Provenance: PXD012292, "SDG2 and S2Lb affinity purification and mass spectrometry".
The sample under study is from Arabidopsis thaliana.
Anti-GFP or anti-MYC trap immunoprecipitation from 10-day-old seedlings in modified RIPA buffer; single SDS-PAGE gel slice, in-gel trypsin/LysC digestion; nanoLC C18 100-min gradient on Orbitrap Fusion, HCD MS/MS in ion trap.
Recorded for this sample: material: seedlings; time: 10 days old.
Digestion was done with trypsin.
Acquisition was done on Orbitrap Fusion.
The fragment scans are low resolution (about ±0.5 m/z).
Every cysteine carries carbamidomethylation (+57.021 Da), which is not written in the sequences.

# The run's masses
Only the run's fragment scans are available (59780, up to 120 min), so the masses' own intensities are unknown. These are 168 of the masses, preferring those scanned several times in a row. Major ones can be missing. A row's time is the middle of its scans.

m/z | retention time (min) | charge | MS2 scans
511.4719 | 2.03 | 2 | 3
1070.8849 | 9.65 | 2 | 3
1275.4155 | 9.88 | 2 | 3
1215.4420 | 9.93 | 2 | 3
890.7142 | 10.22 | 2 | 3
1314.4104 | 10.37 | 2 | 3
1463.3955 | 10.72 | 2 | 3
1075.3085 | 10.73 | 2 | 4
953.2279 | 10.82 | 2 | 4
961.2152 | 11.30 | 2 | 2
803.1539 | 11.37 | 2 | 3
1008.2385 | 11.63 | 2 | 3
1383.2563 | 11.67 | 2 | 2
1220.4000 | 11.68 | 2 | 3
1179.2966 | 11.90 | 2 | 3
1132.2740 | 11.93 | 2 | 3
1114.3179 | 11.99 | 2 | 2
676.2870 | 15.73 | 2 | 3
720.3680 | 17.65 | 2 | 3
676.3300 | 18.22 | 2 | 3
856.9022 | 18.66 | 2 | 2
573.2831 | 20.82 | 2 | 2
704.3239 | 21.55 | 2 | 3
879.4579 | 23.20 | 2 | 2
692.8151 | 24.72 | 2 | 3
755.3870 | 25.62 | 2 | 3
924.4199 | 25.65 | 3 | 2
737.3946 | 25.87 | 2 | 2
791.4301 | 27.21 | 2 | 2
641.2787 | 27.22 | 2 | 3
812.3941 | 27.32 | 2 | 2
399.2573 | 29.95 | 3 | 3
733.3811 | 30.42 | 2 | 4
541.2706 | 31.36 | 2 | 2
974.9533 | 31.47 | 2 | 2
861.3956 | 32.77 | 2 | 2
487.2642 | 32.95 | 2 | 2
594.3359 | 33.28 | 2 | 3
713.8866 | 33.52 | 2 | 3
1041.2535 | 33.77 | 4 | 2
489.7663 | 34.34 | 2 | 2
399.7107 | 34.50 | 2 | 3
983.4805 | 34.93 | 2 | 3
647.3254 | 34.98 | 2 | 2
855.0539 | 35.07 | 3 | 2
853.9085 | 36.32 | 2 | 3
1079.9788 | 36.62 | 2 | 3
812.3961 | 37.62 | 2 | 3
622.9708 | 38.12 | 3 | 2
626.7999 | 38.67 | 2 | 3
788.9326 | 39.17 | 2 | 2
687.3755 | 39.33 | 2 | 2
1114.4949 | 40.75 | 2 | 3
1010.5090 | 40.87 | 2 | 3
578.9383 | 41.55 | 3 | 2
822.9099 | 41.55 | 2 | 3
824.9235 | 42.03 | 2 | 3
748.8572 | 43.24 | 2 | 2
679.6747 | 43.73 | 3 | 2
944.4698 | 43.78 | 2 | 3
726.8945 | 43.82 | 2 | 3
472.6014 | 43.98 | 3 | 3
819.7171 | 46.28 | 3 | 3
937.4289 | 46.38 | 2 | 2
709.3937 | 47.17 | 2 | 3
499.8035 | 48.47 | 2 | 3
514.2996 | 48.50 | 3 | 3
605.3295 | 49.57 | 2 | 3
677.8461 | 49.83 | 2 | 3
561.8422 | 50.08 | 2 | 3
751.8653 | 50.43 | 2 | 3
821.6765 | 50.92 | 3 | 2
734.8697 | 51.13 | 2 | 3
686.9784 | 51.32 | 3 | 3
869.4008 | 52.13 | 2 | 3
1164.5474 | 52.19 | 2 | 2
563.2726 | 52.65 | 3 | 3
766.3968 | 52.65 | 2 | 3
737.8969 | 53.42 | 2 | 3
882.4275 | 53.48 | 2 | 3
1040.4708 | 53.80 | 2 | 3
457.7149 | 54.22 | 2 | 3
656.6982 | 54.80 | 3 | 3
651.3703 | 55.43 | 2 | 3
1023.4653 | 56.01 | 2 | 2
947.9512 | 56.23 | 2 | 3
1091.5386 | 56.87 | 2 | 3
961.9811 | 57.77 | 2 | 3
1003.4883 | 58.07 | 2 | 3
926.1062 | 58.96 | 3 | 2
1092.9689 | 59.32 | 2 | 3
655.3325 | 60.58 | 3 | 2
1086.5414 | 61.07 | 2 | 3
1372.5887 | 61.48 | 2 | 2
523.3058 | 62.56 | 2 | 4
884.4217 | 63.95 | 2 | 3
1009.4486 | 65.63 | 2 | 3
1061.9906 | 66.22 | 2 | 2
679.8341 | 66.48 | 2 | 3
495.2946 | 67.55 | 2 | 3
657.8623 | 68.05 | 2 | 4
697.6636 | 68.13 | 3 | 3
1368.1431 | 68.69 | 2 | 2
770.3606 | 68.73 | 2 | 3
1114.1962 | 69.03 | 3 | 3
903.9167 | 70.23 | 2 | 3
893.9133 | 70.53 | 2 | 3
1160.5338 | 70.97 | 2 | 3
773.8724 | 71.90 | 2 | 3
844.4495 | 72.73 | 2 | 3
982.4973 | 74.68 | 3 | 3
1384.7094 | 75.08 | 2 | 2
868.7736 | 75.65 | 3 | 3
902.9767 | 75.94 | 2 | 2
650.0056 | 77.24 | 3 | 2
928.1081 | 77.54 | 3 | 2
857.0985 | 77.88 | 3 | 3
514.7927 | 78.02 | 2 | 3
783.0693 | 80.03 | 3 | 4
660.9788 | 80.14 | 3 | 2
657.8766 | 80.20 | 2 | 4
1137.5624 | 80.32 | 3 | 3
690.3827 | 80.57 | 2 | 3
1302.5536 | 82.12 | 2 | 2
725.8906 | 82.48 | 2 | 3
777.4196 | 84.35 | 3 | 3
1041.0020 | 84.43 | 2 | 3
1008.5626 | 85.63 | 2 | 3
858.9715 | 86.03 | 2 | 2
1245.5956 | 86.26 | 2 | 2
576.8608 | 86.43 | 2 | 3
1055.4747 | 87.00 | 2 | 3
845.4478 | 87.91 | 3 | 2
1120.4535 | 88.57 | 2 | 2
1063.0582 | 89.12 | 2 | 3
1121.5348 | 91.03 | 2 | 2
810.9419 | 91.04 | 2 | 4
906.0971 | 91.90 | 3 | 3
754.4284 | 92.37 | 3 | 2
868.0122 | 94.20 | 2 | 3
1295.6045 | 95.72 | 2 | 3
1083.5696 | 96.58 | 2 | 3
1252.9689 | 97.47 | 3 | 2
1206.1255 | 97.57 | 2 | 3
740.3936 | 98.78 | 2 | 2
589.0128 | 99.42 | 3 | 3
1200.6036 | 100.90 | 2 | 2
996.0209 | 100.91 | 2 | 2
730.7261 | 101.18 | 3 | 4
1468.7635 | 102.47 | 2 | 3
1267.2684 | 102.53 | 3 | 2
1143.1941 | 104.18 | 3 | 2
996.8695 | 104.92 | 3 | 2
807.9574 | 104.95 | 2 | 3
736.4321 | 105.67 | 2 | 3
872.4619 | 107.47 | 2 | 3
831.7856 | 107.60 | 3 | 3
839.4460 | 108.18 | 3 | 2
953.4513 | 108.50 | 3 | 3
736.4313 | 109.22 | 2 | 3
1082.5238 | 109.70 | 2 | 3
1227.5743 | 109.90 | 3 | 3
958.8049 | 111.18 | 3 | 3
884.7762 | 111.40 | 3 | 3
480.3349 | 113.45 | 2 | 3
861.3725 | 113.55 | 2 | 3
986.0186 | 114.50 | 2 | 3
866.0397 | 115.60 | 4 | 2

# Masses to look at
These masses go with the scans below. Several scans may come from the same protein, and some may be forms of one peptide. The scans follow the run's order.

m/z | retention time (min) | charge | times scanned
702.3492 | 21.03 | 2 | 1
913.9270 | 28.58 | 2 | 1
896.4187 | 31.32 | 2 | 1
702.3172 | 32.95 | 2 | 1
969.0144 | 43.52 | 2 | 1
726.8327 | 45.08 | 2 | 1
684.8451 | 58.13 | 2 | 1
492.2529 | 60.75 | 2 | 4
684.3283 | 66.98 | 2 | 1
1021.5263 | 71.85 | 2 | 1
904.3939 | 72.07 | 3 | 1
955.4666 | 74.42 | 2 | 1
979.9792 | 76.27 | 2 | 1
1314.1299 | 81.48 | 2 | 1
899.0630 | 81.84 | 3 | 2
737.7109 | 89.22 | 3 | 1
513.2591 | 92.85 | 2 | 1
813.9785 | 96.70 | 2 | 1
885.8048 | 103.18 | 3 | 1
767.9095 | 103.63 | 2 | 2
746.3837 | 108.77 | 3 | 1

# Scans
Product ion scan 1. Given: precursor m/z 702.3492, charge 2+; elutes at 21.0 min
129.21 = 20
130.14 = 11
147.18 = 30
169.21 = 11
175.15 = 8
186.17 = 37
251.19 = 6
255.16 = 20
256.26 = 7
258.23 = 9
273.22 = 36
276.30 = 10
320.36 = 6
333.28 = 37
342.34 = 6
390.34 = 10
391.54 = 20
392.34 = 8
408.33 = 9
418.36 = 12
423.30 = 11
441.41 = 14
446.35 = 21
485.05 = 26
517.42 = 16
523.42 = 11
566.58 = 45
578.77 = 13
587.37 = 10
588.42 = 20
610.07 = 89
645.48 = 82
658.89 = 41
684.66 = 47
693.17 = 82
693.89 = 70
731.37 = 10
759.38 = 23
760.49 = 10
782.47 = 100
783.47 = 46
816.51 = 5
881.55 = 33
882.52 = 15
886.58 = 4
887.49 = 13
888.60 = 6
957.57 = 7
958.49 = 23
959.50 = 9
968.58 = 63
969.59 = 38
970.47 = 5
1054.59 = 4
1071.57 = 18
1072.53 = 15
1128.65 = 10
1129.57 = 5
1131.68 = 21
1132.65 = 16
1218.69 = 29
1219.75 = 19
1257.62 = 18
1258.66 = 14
Likeliest peptide: ANSYSVHGAALGEK
Estimated confidence: 99%
Protein: Transketolase-1, chloroplastic (TKL-1, Q8RWV0) (or a close relative)
Fragment ions: y1-H2O = 129.21, y1 = 147.18, b2-NH3 = 169.21, b2 = 186.17, b3-H2O = 255.16, y2-H2O = 258.23, b3 = 273.22, y2 = 276.30, y3 = 333.28, a4 = 408.33, b4-H2O = 418.36, y9++ = 441.41, y4 = 446.35, y10++ = 485.05, y5 = 517.42, b5 = 523.42, y11++ = 566.58, y6 = 588.42, y12++ = 610.07, y7 = 645.48, p-H2O++ = 693.17, b7 = 759.38, b7 13C = 760.49, y8 = 782.47, y8 13C = 783.47, b8 = 816.51, y9 = 881.55, y9 13C = 882.52, b9 = 887.49, b9 13C = 888.60, b10 = 958.49, b10 13C = 959.50, y10 = 968.58, y10 13C = 969.59, b11-NH3 = 1054.59, b11 = 1071.57, b11 13C = 1072.53, b12 = 1128.65, b12 13C = 1129.57, y11 = 1131.68, y11 13C = 1132.65, y12 = 1218.69, y12 13C = 1219.75, b13 = 1257.62, b13 13C = 1258.66

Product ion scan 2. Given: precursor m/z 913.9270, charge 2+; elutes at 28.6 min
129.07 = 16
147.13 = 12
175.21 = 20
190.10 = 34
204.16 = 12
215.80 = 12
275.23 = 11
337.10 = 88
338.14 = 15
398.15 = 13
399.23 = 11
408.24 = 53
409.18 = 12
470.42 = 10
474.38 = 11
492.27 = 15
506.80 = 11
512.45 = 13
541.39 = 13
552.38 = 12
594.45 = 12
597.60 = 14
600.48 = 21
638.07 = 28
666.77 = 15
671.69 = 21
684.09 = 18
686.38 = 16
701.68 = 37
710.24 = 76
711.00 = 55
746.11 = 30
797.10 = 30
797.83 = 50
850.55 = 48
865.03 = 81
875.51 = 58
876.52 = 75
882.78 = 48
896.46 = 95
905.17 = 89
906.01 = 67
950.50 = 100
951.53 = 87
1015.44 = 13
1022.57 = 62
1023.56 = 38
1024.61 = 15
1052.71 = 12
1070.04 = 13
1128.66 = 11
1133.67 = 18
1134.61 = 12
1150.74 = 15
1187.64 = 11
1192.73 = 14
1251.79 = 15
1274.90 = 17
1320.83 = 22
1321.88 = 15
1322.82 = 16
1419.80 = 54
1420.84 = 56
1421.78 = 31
Likeliest peptide: [Acetyl]-M[Oxidation]FAPATQPQQQHEQK
Estimated confidence: 99%
Protein: Zinc finger CCCH domain-containing protein 17 (At2g02160, Q9ZUM0)
Fragment ions: y1-H2O = 129.07, y1 = 147.13, b1 = 190.10, y2 = 275.23, b2 = 337.10, b3 = 408.24, b3 13C = 409.18, y4 = 541.39, y13++ = 746.11, p-H2O++ = 905.17, y8 = 1022.57, y8 13C = 1023.56, y9-NH3 = 1133.67, y9-NH3 13C = 1134.61, y9 = 1150.74, y10 = 1251.79, y11 = 1322.82, y12 = 1419.80, y12 13C = 1420.84

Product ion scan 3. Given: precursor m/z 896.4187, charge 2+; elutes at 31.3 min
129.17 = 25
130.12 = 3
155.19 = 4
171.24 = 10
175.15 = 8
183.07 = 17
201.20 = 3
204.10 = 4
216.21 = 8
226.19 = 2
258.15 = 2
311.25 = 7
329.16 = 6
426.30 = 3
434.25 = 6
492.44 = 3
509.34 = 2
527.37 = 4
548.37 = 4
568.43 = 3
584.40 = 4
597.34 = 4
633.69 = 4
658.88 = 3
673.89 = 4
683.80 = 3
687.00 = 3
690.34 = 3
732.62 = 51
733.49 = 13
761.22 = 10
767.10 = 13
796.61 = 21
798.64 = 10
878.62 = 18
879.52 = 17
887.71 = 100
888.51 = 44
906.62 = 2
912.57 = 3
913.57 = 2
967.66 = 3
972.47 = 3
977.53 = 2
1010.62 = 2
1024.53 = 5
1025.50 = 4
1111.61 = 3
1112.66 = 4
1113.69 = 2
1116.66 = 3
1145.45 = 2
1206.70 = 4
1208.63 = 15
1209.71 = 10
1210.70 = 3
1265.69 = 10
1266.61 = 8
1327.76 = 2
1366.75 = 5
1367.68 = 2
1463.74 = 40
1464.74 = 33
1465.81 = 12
Likeliest peptide: [Acetyl]-ASKPTGPSGSPWYGSDR
Estimated confidence: 75%
Protein: a variant or close relative of Chlorophyll a-b binding protein 2, chloroplastic (LHCB1.1, P0CJ48), if the peptide is right
Fragment ions: y1 = 175.15, b2-H2O = 183.07, b2 = 201.20, b3-H2O = 311.25, b3 = 329.16, b4 = 426.30, y4 = 434.25, b5-H2O = 509.34, b5 = 527.37, b6 = 584.40, y5 = 597.34, y13++ = 683.80, y14++ = 732.62, y15++ = 796.61, p-H2O++ = 887.71, b10 = 912.57, b10 13C = 913.57, y9 = 1024.53, y9 13C = 1025.50, y10 = 1111.61, y11 = 1208.63, y11 13C = 1209.71, y12 = 1265.69, y12 13C = 1266.61, y13 = 1366.75, y13 13C = 1367.68, y14 = 1463.74, y14 13C = 1464.74

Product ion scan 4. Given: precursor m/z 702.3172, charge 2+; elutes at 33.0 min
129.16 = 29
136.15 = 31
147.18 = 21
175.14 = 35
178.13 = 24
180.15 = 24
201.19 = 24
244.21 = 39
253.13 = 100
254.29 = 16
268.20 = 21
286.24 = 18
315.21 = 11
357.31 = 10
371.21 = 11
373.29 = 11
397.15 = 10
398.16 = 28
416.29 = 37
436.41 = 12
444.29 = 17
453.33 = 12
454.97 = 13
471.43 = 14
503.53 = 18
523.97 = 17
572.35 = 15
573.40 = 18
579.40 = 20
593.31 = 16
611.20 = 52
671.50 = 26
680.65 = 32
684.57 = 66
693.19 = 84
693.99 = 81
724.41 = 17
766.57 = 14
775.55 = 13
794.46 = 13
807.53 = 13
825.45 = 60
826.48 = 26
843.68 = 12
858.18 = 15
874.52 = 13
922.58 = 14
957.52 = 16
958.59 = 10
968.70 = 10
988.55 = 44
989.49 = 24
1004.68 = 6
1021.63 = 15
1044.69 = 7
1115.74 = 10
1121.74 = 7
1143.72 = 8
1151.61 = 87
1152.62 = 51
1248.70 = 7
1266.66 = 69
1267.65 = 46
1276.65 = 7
Likeliest peptide: HDYYTIGTYDR
Estimated confidence: 99%
Protein: Beta-fructofuranosidase, insoluble isoenzyme CWINV1 (CWINV1, Q43866)
Fragment ions: imm Y = 136.15, y1 = 175.14, b2 = 253.13, b3-H2O = 398.16, b3 = 416.29, y3 = 453.33, b4 = 579.40, y5-H2O = 593.31, y5 = 611.20, p-H2O++ = 693.19, y6 = 724.41, y7 = 825.45, y7 13C = 826.48, y8 = 988.55, y8 13C = 989.49, y9 = 1151.61, y9 13C = 1152.62, y10-H2O = 1248.70, y10 = 1266.66, y10 13C = 1267.65

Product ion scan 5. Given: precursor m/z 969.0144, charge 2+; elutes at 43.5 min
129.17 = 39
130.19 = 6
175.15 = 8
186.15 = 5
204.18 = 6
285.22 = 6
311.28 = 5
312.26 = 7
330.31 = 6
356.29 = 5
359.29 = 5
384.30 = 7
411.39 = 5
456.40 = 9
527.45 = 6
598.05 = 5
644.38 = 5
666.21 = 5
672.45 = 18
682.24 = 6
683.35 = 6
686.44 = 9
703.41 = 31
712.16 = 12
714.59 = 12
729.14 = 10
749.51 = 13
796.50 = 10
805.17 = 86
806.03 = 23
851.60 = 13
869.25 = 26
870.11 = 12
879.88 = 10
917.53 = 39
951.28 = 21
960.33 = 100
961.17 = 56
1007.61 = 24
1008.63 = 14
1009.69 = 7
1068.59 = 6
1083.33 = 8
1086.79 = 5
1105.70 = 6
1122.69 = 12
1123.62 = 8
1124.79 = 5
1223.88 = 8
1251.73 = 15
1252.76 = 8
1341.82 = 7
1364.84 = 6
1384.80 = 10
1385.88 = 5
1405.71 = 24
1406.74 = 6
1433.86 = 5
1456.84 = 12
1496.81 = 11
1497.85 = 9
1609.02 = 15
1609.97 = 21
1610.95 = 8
Likeliest peptide: EAKPFIEDGVHAQNLIR
Estimated confidence: 99%
Protein: T-complex protein 1 subunit eta (CCT7, Q9SF16)
Fragment ions: y1 = 175.15, b3-H2O = 311.28, b3-NH3 = 312.26, y3-NH3 = 384.30, b6 = 686.44, b13++ = 712.16, y6 = 714.59, y14++ = 805.17, y7 = 851.60, y15++ = 869.25, p-H2O++ = 960.33, y9 = 1007.61, y9 13C = 1008.63, b10-H2O = 1068.59, b10 = 1086.79, y10-NH3 = 1105.70, y10 = 1122.69, y10 13C = 1123.62, b11 = 1223.88, y11 = 1251.73, y11 13C = 1252.76, y12 = 1364.84, b13-NH3 = 1405.71, b13-NH3 13C = 1406.74, y14 = 1609.02

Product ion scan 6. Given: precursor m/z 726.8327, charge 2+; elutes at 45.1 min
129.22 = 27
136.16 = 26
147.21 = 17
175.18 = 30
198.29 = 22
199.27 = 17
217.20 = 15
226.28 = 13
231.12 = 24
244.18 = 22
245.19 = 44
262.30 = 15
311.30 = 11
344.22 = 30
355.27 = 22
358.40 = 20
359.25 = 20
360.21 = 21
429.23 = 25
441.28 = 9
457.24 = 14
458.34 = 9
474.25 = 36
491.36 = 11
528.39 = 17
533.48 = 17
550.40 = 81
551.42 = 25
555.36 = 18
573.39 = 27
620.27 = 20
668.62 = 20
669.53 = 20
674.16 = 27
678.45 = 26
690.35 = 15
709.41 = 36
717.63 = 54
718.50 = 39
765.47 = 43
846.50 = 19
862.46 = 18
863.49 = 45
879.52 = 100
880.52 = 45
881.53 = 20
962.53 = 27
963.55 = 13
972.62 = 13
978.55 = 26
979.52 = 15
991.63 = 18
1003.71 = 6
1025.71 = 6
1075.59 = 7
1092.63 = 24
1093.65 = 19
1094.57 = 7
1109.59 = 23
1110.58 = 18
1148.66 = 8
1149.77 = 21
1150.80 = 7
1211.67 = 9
Likeliest peptide: DEVFVDQSGVDSR
Estimated confidence: 98%
Protein: Uncharacterized protein At2g44760 (O80515)
Fragment ions: y1 = 175.18, a2 = 217.20, y2-H2O = 244.18, b2 = 245.19, y2 = 262.30, b3 = 344.22, y3-NH3 = 360.21, b4 = 491.36, y5 = 533.48, y10++ = 555.36, y6 = 620.27, p-H2O++ = 717.63, y8 = 863.49, y9 = 962.53, y9 13C = 963.55, y10 = 1109.59, y10 13C = 1110.58

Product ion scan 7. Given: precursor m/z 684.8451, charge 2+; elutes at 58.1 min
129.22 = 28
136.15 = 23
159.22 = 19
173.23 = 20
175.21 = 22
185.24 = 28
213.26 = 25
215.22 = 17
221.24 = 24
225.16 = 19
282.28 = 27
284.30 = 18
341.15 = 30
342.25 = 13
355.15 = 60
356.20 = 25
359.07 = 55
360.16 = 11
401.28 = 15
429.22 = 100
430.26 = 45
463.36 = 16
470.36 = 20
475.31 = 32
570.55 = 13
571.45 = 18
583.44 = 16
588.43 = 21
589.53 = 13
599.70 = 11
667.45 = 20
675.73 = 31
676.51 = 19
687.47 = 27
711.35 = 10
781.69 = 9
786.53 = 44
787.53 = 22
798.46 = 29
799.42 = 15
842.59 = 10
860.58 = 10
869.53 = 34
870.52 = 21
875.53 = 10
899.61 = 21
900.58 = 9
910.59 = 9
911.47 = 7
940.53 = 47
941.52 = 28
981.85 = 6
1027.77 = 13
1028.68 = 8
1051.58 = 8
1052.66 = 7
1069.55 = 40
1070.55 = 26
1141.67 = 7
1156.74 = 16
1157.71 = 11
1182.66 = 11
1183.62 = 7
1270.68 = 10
Likeliest peptide: VSIEAASTFGW[Oxidation]GK
Estimated confidence: 70%
Protein: Transketolase-1, chloroplastic (TKL-1, Q8RWV0), if the peptide is right
Fragment ions: y1-H2O = 129.22, a2 = 159.22, b3-H2O = 282.28, a4 = 401.28, b4 = 429.22, y4 = 463.36, b6 = 571.45, p-H2O++ = 675.73, y6 = 711.35, y7 = 798.46, y7 13C = 799.42, y8 = 869.53, y8 13C = 870.52, y9 = 940.53, y9 13C = 941.52, y10-H2O = 1051.58, y10 = 1069.55, y10 13C = 1070.55, y11 = 1182.66, y11 13C = 1183.62

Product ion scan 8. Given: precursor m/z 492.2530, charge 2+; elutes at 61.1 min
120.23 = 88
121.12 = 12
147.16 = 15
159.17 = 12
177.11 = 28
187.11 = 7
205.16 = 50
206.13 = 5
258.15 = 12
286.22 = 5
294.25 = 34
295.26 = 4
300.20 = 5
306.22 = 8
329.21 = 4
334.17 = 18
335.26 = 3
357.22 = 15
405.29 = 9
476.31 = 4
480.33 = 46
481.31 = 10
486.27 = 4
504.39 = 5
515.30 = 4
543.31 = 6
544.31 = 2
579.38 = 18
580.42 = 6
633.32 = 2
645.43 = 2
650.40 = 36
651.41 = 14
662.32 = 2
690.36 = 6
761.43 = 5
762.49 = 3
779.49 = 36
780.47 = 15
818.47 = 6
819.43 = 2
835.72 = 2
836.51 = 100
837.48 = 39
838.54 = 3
Likeliest peptide: FGEAVWFK
Estimated confidence: 99%
Protein: Chlorophyll a-b binding protein 2, chloroplastic (LHCB1.1, P0CJ48) (or a close relative)
Fragment ions: y1 = 147.16, imm W = 159.17, a2 = 177.11, b2-H2O = 187.11, b2 = 205.16, y2 = 294.25, a3 = 306.22, b3 = 334.17, b4 = 405.29, a5 = 476.31, y3 = 480.33, y3 13C = 481.31, b5-H2O = 486.27, b5 = 504.39, y4 = 579.38, y4 13C = 580.42, y5-NH3 = 633.32, y5 = 650.40, y5 13C = 651.41, a6 = 662.32, b6 = 690.36, y6-H2O = 761.43, y6 = 779.49, y6 13C = 780.47, y7-H2O = 818.47, y7 = 836.51

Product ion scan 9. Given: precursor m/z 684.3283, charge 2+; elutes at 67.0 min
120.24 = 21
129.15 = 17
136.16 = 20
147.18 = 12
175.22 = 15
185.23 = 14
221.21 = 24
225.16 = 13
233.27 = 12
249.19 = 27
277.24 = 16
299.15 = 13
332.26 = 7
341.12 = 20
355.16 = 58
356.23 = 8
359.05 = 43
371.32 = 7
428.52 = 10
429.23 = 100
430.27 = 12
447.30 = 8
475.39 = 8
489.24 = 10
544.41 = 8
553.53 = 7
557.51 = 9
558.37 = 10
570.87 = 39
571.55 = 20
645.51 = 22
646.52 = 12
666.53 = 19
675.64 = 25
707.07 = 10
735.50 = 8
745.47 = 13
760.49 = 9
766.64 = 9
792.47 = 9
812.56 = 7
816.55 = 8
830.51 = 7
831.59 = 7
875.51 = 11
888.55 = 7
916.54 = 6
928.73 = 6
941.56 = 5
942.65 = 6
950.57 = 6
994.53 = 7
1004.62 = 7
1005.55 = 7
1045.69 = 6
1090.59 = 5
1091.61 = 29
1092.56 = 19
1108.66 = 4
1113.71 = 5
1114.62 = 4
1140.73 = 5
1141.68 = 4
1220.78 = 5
Likeliest peptide: FESEDDPLFLR
Estimated confidence: 95%
Protein: Trans-cinnamate 4-monooxygenase (CYP73A5, P92994)
Fragment ions: y1 = 175.22, a2 = 249.19, b2 = 277.24, y7-H2O++ = 429.23, b4-H2O = 475.39, y5 = 645.51, y5 13C = 646.52, p-H2O++ = 675.64, y6 = 760.49, y7 = 875.51, y8 = 1004.62, y9 = 1091.61, y9 13C = 1092.56, y10 = 1220.78

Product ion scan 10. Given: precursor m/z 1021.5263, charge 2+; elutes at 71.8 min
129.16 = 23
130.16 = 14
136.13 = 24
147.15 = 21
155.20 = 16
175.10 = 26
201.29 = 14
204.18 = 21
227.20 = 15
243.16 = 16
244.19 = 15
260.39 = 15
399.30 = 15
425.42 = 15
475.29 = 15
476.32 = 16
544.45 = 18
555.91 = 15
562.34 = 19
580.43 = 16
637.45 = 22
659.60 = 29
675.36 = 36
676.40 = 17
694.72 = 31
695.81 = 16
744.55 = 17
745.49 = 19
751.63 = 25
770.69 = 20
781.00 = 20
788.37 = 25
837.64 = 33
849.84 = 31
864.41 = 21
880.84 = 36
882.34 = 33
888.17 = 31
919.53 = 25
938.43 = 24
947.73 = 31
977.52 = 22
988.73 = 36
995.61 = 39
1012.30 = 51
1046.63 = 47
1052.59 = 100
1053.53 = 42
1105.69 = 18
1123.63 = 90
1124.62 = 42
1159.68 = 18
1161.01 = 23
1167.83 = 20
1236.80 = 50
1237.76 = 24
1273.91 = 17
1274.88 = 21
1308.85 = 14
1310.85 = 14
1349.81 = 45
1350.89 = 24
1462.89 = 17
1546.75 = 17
Likeliest peptide: ELYSSILLAGGTSSM[Oxidation]QQLK
Estimated confidence: 99%
Protein: Actin-related protein 4 (ARP4, Q84M92)
Fragment ions: y1-H2O = 129.16, imm Y = 136.13, y1 = 147.15, b2 = 243.16, y2 = 260.39, b4-H2O = 475.29, b4-NH3 = 476.32, b5-H2O = 562.34, b5 = 580.43, y13++ or b6-H2O = 675.36, y7 = 837.64, b8 = 919.53, y8 = 938.43, y9-H2O = 977.52, y9 = 995.61, p-H2O++ = 1012.30, y10 = 1052.59, y10 13C = 1053.53, y11-H2O = 1105.69, y11 = 1123.63, y11 13C = 1124.62, y12 = 1236.80, y12 13C = 1237.76, y13 = 1349.81, y13 13C = 1350.89, y14 = 1462.89

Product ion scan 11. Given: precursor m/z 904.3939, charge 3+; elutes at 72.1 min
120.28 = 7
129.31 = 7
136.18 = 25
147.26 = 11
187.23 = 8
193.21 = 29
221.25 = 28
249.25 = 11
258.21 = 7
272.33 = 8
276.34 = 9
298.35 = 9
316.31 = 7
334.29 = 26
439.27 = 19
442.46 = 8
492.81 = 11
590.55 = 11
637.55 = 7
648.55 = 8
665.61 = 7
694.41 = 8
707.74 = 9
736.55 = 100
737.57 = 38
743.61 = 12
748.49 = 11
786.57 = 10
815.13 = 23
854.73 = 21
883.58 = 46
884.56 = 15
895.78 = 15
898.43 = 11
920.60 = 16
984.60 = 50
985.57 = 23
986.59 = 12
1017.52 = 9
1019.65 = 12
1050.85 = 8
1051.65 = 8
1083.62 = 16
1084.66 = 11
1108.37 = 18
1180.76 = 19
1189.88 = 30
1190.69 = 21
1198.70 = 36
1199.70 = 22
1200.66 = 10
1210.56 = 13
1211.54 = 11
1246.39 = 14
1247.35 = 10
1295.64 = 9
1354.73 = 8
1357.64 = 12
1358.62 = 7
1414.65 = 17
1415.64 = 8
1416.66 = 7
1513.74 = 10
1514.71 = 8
Likeliest peptide: GYLYDGDHCEFGVDVTM[Oxidation]PSLYEK
Estimated confidence: 99%
Protein: MATH domain-containing protein (At3g20370, A0A384KW99)
Fragment ions: imm F = 120.28, y1-H2O = 129.31, imm Y = 136.18, y1 = 147.26, a2 = 193.21, b2 = 221.25, b4++ = 249.25, y2-H2O = 258.21, y2 = 276.34, b3-H2O = 316.31, b3 = 334.29, y3 = 439.27, y7++ = 442.46, y8++ = 492.81, b12++ = 707.74, y6 = 736.55, y6 13C = 737.57, b13-H2O++ = 748.49, b14++ = 815.13, y7 = 883.58, y7 13C = 884.56, y8 = 984.60, y8 13C = 985.57, y18++ = 1050.85, y9 = 1083.62, y9 13C = 1084.66, y19++ = 1108.37, y20-H2O++ or y10-H2O = 1180.76, y20++ = 1189.88, y10 = 1198.70, y10 13C = 1199.70, b10 = 1210.56, b10 13C = 1211.54, y21++ = 1246.39, y12 = 1354.73, b11 = 1357.64, b11 13C = 1358.62, b12 = 1414.65, b12 13C = 1415.64, b13 = 1513.74, b13 13C = 1514.71

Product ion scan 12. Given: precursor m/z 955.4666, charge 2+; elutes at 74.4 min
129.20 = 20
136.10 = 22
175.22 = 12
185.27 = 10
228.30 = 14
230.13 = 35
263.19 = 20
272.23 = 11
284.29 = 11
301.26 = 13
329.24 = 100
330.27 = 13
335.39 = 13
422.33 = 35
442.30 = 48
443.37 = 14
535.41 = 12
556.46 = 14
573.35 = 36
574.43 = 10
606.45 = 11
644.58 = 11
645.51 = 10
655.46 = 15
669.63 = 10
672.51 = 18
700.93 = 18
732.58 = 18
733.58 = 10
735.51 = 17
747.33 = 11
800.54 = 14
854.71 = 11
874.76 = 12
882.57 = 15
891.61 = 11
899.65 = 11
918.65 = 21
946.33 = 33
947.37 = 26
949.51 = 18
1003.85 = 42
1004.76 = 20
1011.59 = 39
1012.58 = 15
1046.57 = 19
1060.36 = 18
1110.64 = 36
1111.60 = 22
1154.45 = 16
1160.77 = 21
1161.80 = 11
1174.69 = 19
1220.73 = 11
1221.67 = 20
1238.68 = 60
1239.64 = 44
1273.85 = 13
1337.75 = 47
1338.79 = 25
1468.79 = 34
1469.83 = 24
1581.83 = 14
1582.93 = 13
Likeliest peptide: NDVLMVQVEM[Oxidation]EAISSTK
Estimated confidence: 99%
Protein: MATH domain-containing protein (At3g20370, A0A384KW99)
Fragment ions: y1-H2O = 129.20, b2 = 230.13, a3 = 301.26, b3 = 329.24, y3 = 335.39, y4 = 422.33, b4 = 442.30, b4 13C = 443.37, y5 = 535.41, b5 = 573.35, b5 13C = 574.43, y6 = 606.45, b6-NH3 = 655.46, y12++ = 669.63, b6 = 672.51, y7 = 735.51, b7 = 800.54, y8 = 882.57, b8 = 899.65, p-H2O++ = 946.33, y9 = 1011.59, y9 13C = 1012.58, y10 = 1110.64, y10 13C = 1111.60, y11-NH3 = 1221.67, y11 = 1238.68, y11 13C = 1239.64, y12 = 1337.75, y12 13C = 1338.79, y13 = 1468.79, y13 13C = 1469.83, y14 = 1581.83, y14 13C = 1582.93

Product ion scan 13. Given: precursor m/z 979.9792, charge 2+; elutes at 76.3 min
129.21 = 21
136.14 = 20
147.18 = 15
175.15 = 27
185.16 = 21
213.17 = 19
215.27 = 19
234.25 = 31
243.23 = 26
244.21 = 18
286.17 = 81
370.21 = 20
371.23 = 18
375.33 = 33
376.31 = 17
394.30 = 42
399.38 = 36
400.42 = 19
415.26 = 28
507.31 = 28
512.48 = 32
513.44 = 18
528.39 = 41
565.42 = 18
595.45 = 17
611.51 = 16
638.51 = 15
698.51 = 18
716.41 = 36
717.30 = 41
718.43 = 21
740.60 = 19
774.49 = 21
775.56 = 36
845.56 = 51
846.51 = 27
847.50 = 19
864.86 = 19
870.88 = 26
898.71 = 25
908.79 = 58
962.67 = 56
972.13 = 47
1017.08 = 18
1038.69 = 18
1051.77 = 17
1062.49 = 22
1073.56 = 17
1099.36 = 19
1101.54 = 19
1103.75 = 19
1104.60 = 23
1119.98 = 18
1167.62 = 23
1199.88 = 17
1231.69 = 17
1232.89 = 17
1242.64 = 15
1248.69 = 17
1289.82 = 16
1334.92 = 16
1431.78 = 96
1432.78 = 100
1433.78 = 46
Likeliest peptide: ADVIEPSWTDPQLICSK
Estimated confidence: 99%
Protein: Beta-fructofuranosidase, insoluble isoenzyme CWINV1 (CWINV1, Q43866)
Fragment ions: y1-H2O = 129.21, y1 = 147.18, y2 = 234.25, b3 = 286.17, y3 = 394.30, b4 = 399.38, y4 = 507.31, b5 = 528.39, y12++ = 716.41, y7 = 845.56, y7 13C = 846.51, y12 = 1431.78, y12 13C = 1432.78

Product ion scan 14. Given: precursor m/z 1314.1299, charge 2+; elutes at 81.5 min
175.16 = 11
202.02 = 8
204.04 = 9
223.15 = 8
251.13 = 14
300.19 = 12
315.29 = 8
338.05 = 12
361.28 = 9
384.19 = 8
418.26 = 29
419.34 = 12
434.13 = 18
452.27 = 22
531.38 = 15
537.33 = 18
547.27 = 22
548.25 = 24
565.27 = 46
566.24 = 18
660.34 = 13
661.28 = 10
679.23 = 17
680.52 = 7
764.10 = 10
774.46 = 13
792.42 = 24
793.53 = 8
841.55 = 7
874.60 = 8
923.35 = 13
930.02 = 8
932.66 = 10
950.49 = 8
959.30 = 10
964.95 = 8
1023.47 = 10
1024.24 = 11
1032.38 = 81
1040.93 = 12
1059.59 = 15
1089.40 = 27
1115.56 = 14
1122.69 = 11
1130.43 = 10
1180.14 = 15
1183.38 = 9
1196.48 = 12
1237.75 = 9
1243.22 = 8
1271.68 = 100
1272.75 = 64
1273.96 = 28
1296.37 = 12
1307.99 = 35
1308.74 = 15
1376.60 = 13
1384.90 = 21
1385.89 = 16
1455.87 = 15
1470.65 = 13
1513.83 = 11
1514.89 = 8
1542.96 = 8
Likeliest peptide: SYSNIPTTSYELPDGQTLEIGADR
Estimated confidence: 99%
Protein: Actin-related protein 4 (ARP4, Q84M92)
Fragment ions: y1 = 175.16, a2 = 223.15, b2 = 251.13, b3 = 338.05, y3 = 361.28, y4 = 418.26, b4-H2O = 434.13, b4 = 452.27, y5 = 531.38, a5 = 537.33, b5-H2O = 547.27, b5-NH3 = 548.25, b5 = 565.27, b5 13C = 566.24, y6 = 660.34, y8 = 874.60, y19++ = 1032.38, y10 = 1059.59, y12 = 1271.68, y12 13C = 1272.75, y13 = 1384.90, y13 13C = 1385.89, y14 = 1513.83, y14 13C = 1514.89

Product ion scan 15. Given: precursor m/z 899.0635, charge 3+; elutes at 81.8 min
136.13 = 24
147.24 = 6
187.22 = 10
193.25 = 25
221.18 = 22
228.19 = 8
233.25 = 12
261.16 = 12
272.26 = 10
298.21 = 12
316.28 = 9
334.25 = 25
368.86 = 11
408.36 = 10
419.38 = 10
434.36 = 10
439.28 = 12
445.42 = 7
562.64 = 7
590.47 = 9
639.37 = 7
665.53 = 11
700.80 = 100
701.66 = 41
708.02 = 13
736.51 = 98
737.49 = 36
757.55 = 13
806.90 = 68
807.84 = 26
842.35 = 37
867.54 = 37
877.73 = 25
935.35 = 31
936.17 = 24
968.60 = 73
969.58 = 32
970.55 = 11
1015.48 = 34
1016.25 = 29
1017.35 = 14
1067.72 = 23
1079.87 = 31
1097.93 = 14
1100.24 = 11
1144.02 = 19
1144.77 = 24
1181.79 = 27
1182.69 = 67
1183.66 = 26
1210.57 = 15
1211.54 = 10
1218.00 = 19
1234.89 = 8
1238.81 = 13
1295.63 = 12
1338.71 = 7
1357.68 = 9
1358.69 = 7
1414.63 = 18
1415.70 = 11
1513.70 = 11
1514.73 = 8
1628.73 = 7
Against scan 11, the neutral mass is about 15.99 Da lighter. Recurring here: that scan's b10, b11, b12, b12++, b13, y1, y3 and y6. Shifted by that mass, divided by the ion's charge: scan 11's y7 to 867.54, y7++ to 434.36, y8 to 968.60, y9 to 1067.72, y10 to 1182.69.
Likeliest peptide: GYLYDGDHCEFGVDVTMPSLYEK
Estimated confidence: 99%
Protein: MATH domain-containing protein (At3g20370, A0A384KW99)
Fragment ions: imm Y = 136.13, y1 = 147.24, a2 = 193.25, b2 = 221.18, b3-H2O = 316.28, b3 = 334.25, y6++ = 368.86, y7++ = 434.36, y3 = 439.28, y5 = 639.37, b12++ = 708.02, y6 = 736.51, y6 13C = 737.49, b13++ = 757.55, y7 = 867.54, y8 = 968.60, y8 13C = 969.58, y9 = 1067.72, y19++ = 1100.24, y20++ = 1181.79, y10 = 1182.69, y10 13C = 1183.66, b10 = 1210.57, b10 13C = 1211.54, y12 = 1338.71, b11 = 1357.68, b11 13C = 1358.69, b12 = 1414.63, b12 13C = 1415.70, b13 = 1513.70, b13 13C = 1514.73, b14 = 1628.73

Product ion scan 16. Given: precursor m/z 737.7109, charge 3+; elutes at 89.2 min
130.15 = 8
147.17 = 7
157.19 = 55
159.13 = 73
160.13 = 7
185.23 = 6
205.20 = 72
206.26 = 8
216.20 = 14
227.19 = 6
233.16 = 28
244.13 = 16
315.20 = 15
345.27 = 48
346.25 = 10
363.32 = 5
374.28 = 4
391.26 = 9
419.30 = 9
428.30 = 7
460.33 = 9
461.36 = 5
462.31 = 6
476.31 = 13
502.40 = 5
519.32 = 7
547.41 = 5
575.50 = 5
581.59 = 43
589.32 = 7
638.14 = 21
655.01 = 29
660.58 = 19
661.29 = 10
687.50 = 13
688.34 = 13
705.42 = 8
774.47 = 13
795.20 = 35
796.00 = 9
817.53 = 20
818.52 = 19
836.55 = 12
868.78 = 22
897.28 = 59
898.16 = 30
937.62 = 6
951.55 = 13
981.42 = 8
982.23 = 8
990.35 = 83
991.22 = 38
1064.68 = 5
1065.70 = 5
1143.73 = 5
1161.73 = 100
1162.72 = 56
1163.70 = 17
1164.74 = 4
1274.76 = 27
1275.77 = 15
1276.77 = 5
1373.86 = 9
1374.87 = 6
Likeliest peptide: TMWGFSQVLPIDTFKDPTK
Estimated confidence: 99%
Protein: MATH domain-containing protein (At3g20370, A0A384KW99)
Fragment ions: y1-NH3 = 130.15, y1 = 147.17, imm W = 159.13, a2 = 205.20, b2 = 233.16, y3 = 345.27, a3 = 391.26, b3 = 419.30, y4 = 460.33, b4 = 476.31, y10++ = 581.59, y11++ = 638.14, y17+++ = 660.58, y12++ = 687.50, y14++ = 795.20, y7 = 836.55, y15++ = 868.78, y16++ = 897.28, b8 = 937.62, y8 = 951.55, y17++ = 990.35, y9 = 1064.68, y10-H2O = 1143.73, y10 = 1161.73, y10 13C = 1162.72, y11 = 1274.76, y11 13C = 1275.77, y12 = 1373.86, y12 13C = 1374.87

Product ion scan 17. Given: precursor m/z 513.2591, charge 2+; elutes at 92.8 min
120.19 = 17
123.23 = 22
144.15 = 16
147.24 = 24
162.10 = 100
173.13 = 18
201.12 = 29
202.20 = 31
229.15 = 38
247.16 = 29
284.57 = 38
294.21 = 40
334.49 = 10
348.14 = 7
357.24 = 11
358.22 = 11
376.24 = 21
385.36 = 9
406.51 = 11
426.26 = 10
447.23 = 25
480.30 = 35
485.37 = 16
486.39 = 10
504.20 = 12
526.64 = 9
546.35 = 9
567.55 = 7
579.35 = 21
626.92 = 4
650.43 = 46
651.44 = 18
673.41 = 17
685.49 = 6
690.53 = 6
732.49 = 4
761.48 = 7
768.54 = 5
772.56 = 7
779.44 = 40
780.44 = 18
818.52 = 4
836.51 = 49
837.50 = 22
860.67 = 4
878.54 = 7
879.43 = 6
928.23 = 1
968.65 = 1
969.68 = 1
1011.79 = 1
Relative to scan 8, the neutral mass is about 42.01 Da heavier. Shared peaks include that scan's y1, y2, y3, y4, y5, y6 and y7. Shifted by that mass: that scan's b2 to 247.16, b3 to 376.24, b4 to 447.23, b5 to 546.35, b6 to 732.49.
Likeliest peptide: [Acetyl]-FGEAVWFK
Estimated confidence: 80%
Protein: Chlorophyll a-b binding protein 2, chloroplastic (LHCB1.1, P0CJ48) (or a close relative), if the peptide is right
Fragment ions: imm F = 120.19, y1 = 147.24, a1 = 162.10, b2-H2O = 229.15, b2 = 247.16, y2 = 294.21, a3 = 348.14, b3 = 376.24, b4 = 447.23, y3 = 480.30, p-H2O++ = 504.20, b5 = 546.35, y4 = 579.35, y5 = 650.43, y5 13C = 651.44, b6 = 732.49, y6-H2O = 761.48, y6 = 779.44, y6 13C = 780.44, y7-H2O = 818.52, y7 = 836.51, y7 13C = 837.50, b7 = 879.43

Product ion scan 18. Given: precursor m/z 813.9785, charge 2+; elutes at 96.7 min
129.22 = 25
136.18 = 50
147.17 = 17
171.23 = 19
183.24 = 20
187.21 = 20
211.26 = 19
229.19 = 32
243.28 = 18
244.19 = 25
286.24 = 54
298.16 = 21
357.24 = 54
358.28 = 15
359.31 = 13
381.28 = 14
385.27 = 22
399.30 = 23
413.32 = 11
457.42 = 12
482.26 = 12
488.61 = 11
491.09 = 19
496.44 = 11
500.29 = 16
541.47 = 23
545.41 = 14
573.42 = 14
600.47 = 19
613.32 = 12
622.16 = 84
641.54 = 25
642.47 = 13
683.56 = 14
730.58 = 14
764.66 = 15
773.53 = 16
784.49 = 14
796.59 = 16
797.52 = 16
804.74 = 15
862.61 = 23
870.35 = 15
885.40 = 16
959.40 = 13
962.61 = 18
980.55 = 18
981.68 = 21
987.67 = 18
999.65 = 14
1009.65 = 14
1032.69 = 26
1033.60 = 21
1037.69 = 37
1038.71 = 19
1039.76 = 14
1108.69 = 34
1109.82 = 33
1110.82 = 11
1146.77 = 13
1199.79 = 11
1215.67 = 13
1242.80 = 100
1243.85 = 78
Likeliest peptide: VEGVPLGLSSFPALLK
Estimated confidence: 99%
Protein: Pentatricopeptide repeat-containing protein At3g63370, chloroplastic (PCMP-H83, Q9M1V3)
Fragment ions: y1-H2O = 129.22, y1 = 147.17, b2-H2O = 211.26, b2 = 229.19, y2-NH3 = 243.28, b3 = 286.24, a4 = 357.24, b4 = 385.27, b5 = 482.26, y9++ = 488.61, y5 = 541.47, y11++ = 573.42, y12++ = 622.16, y15++ = 764.66, y8 = 862.61, y10 = 1032.69, y10 13C = 1033.60, y12 = 1242.80, y12 13C = 1243.85

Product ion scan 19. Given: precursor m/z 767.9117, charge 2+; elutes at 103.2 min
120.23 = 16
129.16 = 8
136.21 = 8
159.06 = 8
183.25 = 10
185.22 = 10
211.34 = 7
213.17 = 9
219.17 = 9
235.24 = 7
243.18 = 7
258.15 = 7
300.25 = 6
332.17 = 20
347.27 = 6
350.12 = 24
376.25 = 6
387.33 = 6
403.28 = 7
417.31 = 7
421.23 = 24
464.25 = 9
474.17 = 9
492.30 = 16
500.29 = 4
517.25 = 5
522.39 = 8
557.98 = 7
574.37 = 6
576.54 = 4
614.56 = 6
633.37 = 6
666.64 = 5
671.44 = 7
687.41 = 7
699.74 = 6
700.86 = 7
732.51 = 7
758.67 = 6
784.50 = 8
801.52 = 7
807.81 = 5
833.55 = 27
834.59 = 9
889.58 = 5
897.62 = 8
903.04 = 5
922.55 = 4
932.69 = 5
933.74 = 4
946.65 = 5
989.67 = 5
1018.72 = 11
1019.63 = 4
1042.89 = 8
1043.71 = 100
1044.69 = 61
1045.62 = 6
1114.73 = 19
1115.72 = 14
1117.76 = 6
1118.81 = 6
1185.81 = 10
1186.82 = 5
Likeliest peptide: DSFAAPLPFSEILK
Estimated confidence: 99%
Protein: Zinc finger CCCH domain-containing protein 17 (At2g02160, Q9ZUM0)
Fragment ions: imm F = 120.23, y1-H2O = 129.16, b2-H2O = 185.22, y2-NH3 = 243.18, b3-H2O = 332.17, b3 = 350.12, b4-H2O = 403.28, y7++ = 417.31, b4 = 421.23, a5 = 464.25, b5-H2O or y8++ = 474.17, b5 = 492.30, y9++ = 522.39, y10++ = 557.98, y7 = 833.55, y7 13C = 834.59, y9 = 1043.71, y9 13C = 1044.69, y10 = 1114.73, y10 13C = 1115.72, y11 = 1185.81, y11 13C = 1186.82

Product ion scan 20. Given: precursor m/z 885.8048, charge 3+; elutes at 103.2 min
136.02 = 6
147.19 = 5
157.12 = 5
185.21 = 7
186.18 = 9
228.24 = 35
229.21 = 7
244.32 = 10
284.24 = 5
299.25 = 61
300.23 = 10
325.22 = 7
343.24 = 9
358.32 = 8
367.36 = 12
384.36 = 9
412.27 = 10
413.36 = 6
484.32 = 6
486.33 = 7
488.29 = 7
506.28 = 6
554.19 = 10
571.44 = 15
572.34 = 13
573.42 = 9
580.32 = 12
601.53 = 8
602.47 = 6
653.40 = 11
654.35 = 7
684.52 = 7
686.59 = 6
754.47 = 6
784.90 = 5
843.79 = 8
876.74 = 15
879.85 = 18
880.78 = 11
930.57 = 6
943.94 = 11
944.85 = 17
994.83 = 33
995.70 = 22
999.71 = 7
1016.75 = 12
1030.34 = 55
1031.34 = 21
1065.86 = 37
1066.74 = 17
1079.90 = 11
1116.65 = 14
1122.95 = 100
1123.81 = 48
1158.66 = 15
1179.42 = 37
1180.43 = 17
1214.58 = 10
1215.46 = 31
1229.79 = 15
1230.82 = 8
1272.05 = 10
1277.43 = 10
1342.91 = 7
Likeliest peptide: INAINAATEAACLILSVDETVKNPK
Estimated confidence: 99%
Protein: T-complex protein 1 subunit eta (CCT7, Q9SF16)
Fragment ions: y1 = 147.19, b2 = 228.24, y2 = 244.32, b3 = 299.25, y3 = 358.32, a4 = 384.36, b4 = 412.27, y4 = 486.33, b6-NH3 = 580.32, y6 = 686.59, y15++ = 843.79, y8 = 930.57, y17++ = 943.94, y18++ = 994.83, y19++ = 1030.34, y20++ = 1065.86, y10 = 1116.65, y21++ = 1122.95, y22++ = 1179.42, y23++ = 1214.58, y11 = 1229.79, y11 13C = 1230.82, y24++ = 1272.05, y12 = 1342.91

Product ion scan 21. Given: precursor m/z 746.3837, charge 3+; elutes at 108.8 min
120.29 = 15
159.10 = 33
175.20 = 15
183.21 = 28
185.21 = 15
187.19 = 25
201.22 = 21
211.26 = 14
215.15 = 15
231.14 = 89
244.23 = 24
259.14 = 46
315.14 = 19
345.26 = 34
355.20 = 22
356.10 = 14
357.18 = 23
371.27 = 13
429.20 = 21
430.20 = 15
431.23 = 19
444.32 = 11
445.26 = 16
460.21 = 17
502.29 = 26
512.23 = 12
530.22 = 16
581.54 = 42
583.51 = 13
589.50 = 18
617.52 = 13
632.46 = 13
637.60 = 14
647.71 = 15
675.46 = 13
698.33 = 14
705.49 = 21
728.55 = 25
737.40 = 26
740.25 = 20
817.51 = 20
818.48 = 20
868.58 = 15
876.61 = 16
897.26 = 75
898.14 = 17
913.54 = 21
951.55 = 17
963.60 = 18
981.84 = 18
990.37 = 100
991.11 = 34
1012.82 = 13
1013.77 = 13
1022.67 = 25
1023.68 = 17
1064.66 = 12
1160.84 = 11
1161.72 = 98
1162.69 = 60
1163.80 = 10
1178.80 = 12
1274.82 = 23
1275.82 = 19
Against scan 16, the neutral mass is about 26.02 Da heavier. Shared peaks include that scan's y8, y9, y10, y10++, y11, y15++, y16++ and y17++. Moved by the same mass: scan 16's b2 to 259.14, b3 to 445.26, b4 to 502.29, b8 to 963.60.
Likeliest peptide: [Delta:H(2)C(2)]-TMWGFSQVLPIDTFKDPTK
Estimated confidence: 85%
Protein: MATH domain-containing protein (At3g20370, A0A384KW99)
Fragment ions: imm F = 120.29, imm W = 159.10, a2 = 231.14, b2 = 259.14, y3 = 345.26, b3 = 445.26, y4 = 460.21, b4 = 502.29, y10++ = 581.54, y7-H2O = 818.48, y15++ = 868.58, y16++ = 897.26, y8 = 951.55, b8 = 963.60, y17++ = 990.37, y9 = 1064.66, y10 = 1161.72, y10 13C = 1162.69, y11 = 1274.82, y11 13C = 1275.82

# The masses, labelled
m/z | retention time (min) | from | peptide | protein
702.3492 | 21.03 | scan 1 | ANSYSVHGAALGEK | TKL-1 (or a close relative)
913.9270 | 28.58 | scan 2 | [Acetyl]-M[Oxidation]FAPATQPQQQHEQK | At2g02160
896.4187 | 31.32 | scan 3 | [Acetyl]-ASKPTGPSGSPWYGSDR (uncertain) | a variant or close relative of LHCB1.1, if the peptide is right
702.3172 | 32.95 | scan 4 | HDYYTIGTYDR | CWINV1
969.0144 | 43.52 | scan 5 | EAKPFIEDGVHAQNLIR | CCT7
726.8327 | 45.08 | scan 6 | DEVFVDQSGVDSR | Uncharacterized protein At2g44760 (O80515)
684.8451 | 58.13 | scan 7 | VSIEAASTFGW[Oxidation]GK (uncertain) | TKL-1, if the peptide is right
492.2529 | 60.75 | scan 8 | FGEAVWFK | LHCB1.1 (or a close relative)
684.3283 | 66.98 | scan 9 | FESEDDPLFLR | CYP73A5
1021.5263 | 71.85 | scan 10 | ELYSSILLAGGTSSM[Oxidation]QQLK | ARP4
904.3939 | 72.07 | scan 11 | GYLYDGDHCEFGVDVTM[Oxidation]PSLYEK | MATH domain-containing protein (A0A384KW99)
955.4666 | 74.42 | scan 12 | NDVLMVQVEM[Oxidation]EAISSTK | MATH domain-containing protein (A0A384KW99)
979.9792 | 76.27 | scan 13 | ADVIEPSWTDPQLICSK | CWINV1
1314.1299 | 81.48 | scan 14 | SYSNIPTTSYELPDGQTLEIGADR | ARP4
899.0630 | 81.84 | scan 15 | GYLYDGDHCEFGVDVTMPSLYEK | MATH domain-containing protein (A0A384KW99)
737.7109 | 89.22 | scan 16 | TMWGFSQVLPIDTFKDPTK | MATH domain-containing protein (A0A384KW99)
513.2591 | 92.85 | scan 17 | [Acetyl]-FGEAVWFK (uncertain) | LHCB1.1 (or a close relative), if the peptide is right
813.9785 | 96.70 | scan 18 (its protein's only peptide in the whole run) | VEGVPLGLSSFPALLK | PCMP-H83 (rests on one peptide)
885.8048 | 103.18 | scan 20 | INAINAATEAACLILSVDETVKNPK | CCT7
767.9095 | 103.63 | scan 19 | DSFAAPLPFSEILK | At2g02160
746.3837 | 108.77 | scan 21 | [Delta:H(2)C(2)]-TMWGFSQVLPIDTFKDPTK | MATH domain-containing protein (A0A384KW99)

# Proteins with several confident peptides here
- Scans 2 and 19: 2 peptides of Zinc finger CCCH domain-containing protein 17 (At2g02160, Q9ZUM0). These scans cover residues 1-15 and 521-534 of its 669 residues.
- Scans 4 and 13: 2 peptides of Beta-fructofuranosidase, insoluble isoenzyme CWINV1 (CWINV1, Q43866). These scans cover residues 286-296 and 428-444 of its 584 residues.
- Scans 5 and 20: 2 peptides of T-complex protein 1 subunit eta (CCT7, Q9SF16). These scans cover residues 110-126 and 506-530 of its 557 residues.
- Scans 10 and 14: 2 peptides of Actin-related protein 4 (ARP4, Q84M92). These scans cover residues 282-305 and 355-373 of its 441 residues.
- Scans 11, 12, 15, 16 and 21: 3 peptides of MATH domain-containing protein (At3g20370, A0A384KW99). These scans cover residues 185-226 and 359-375 of its 379 residues.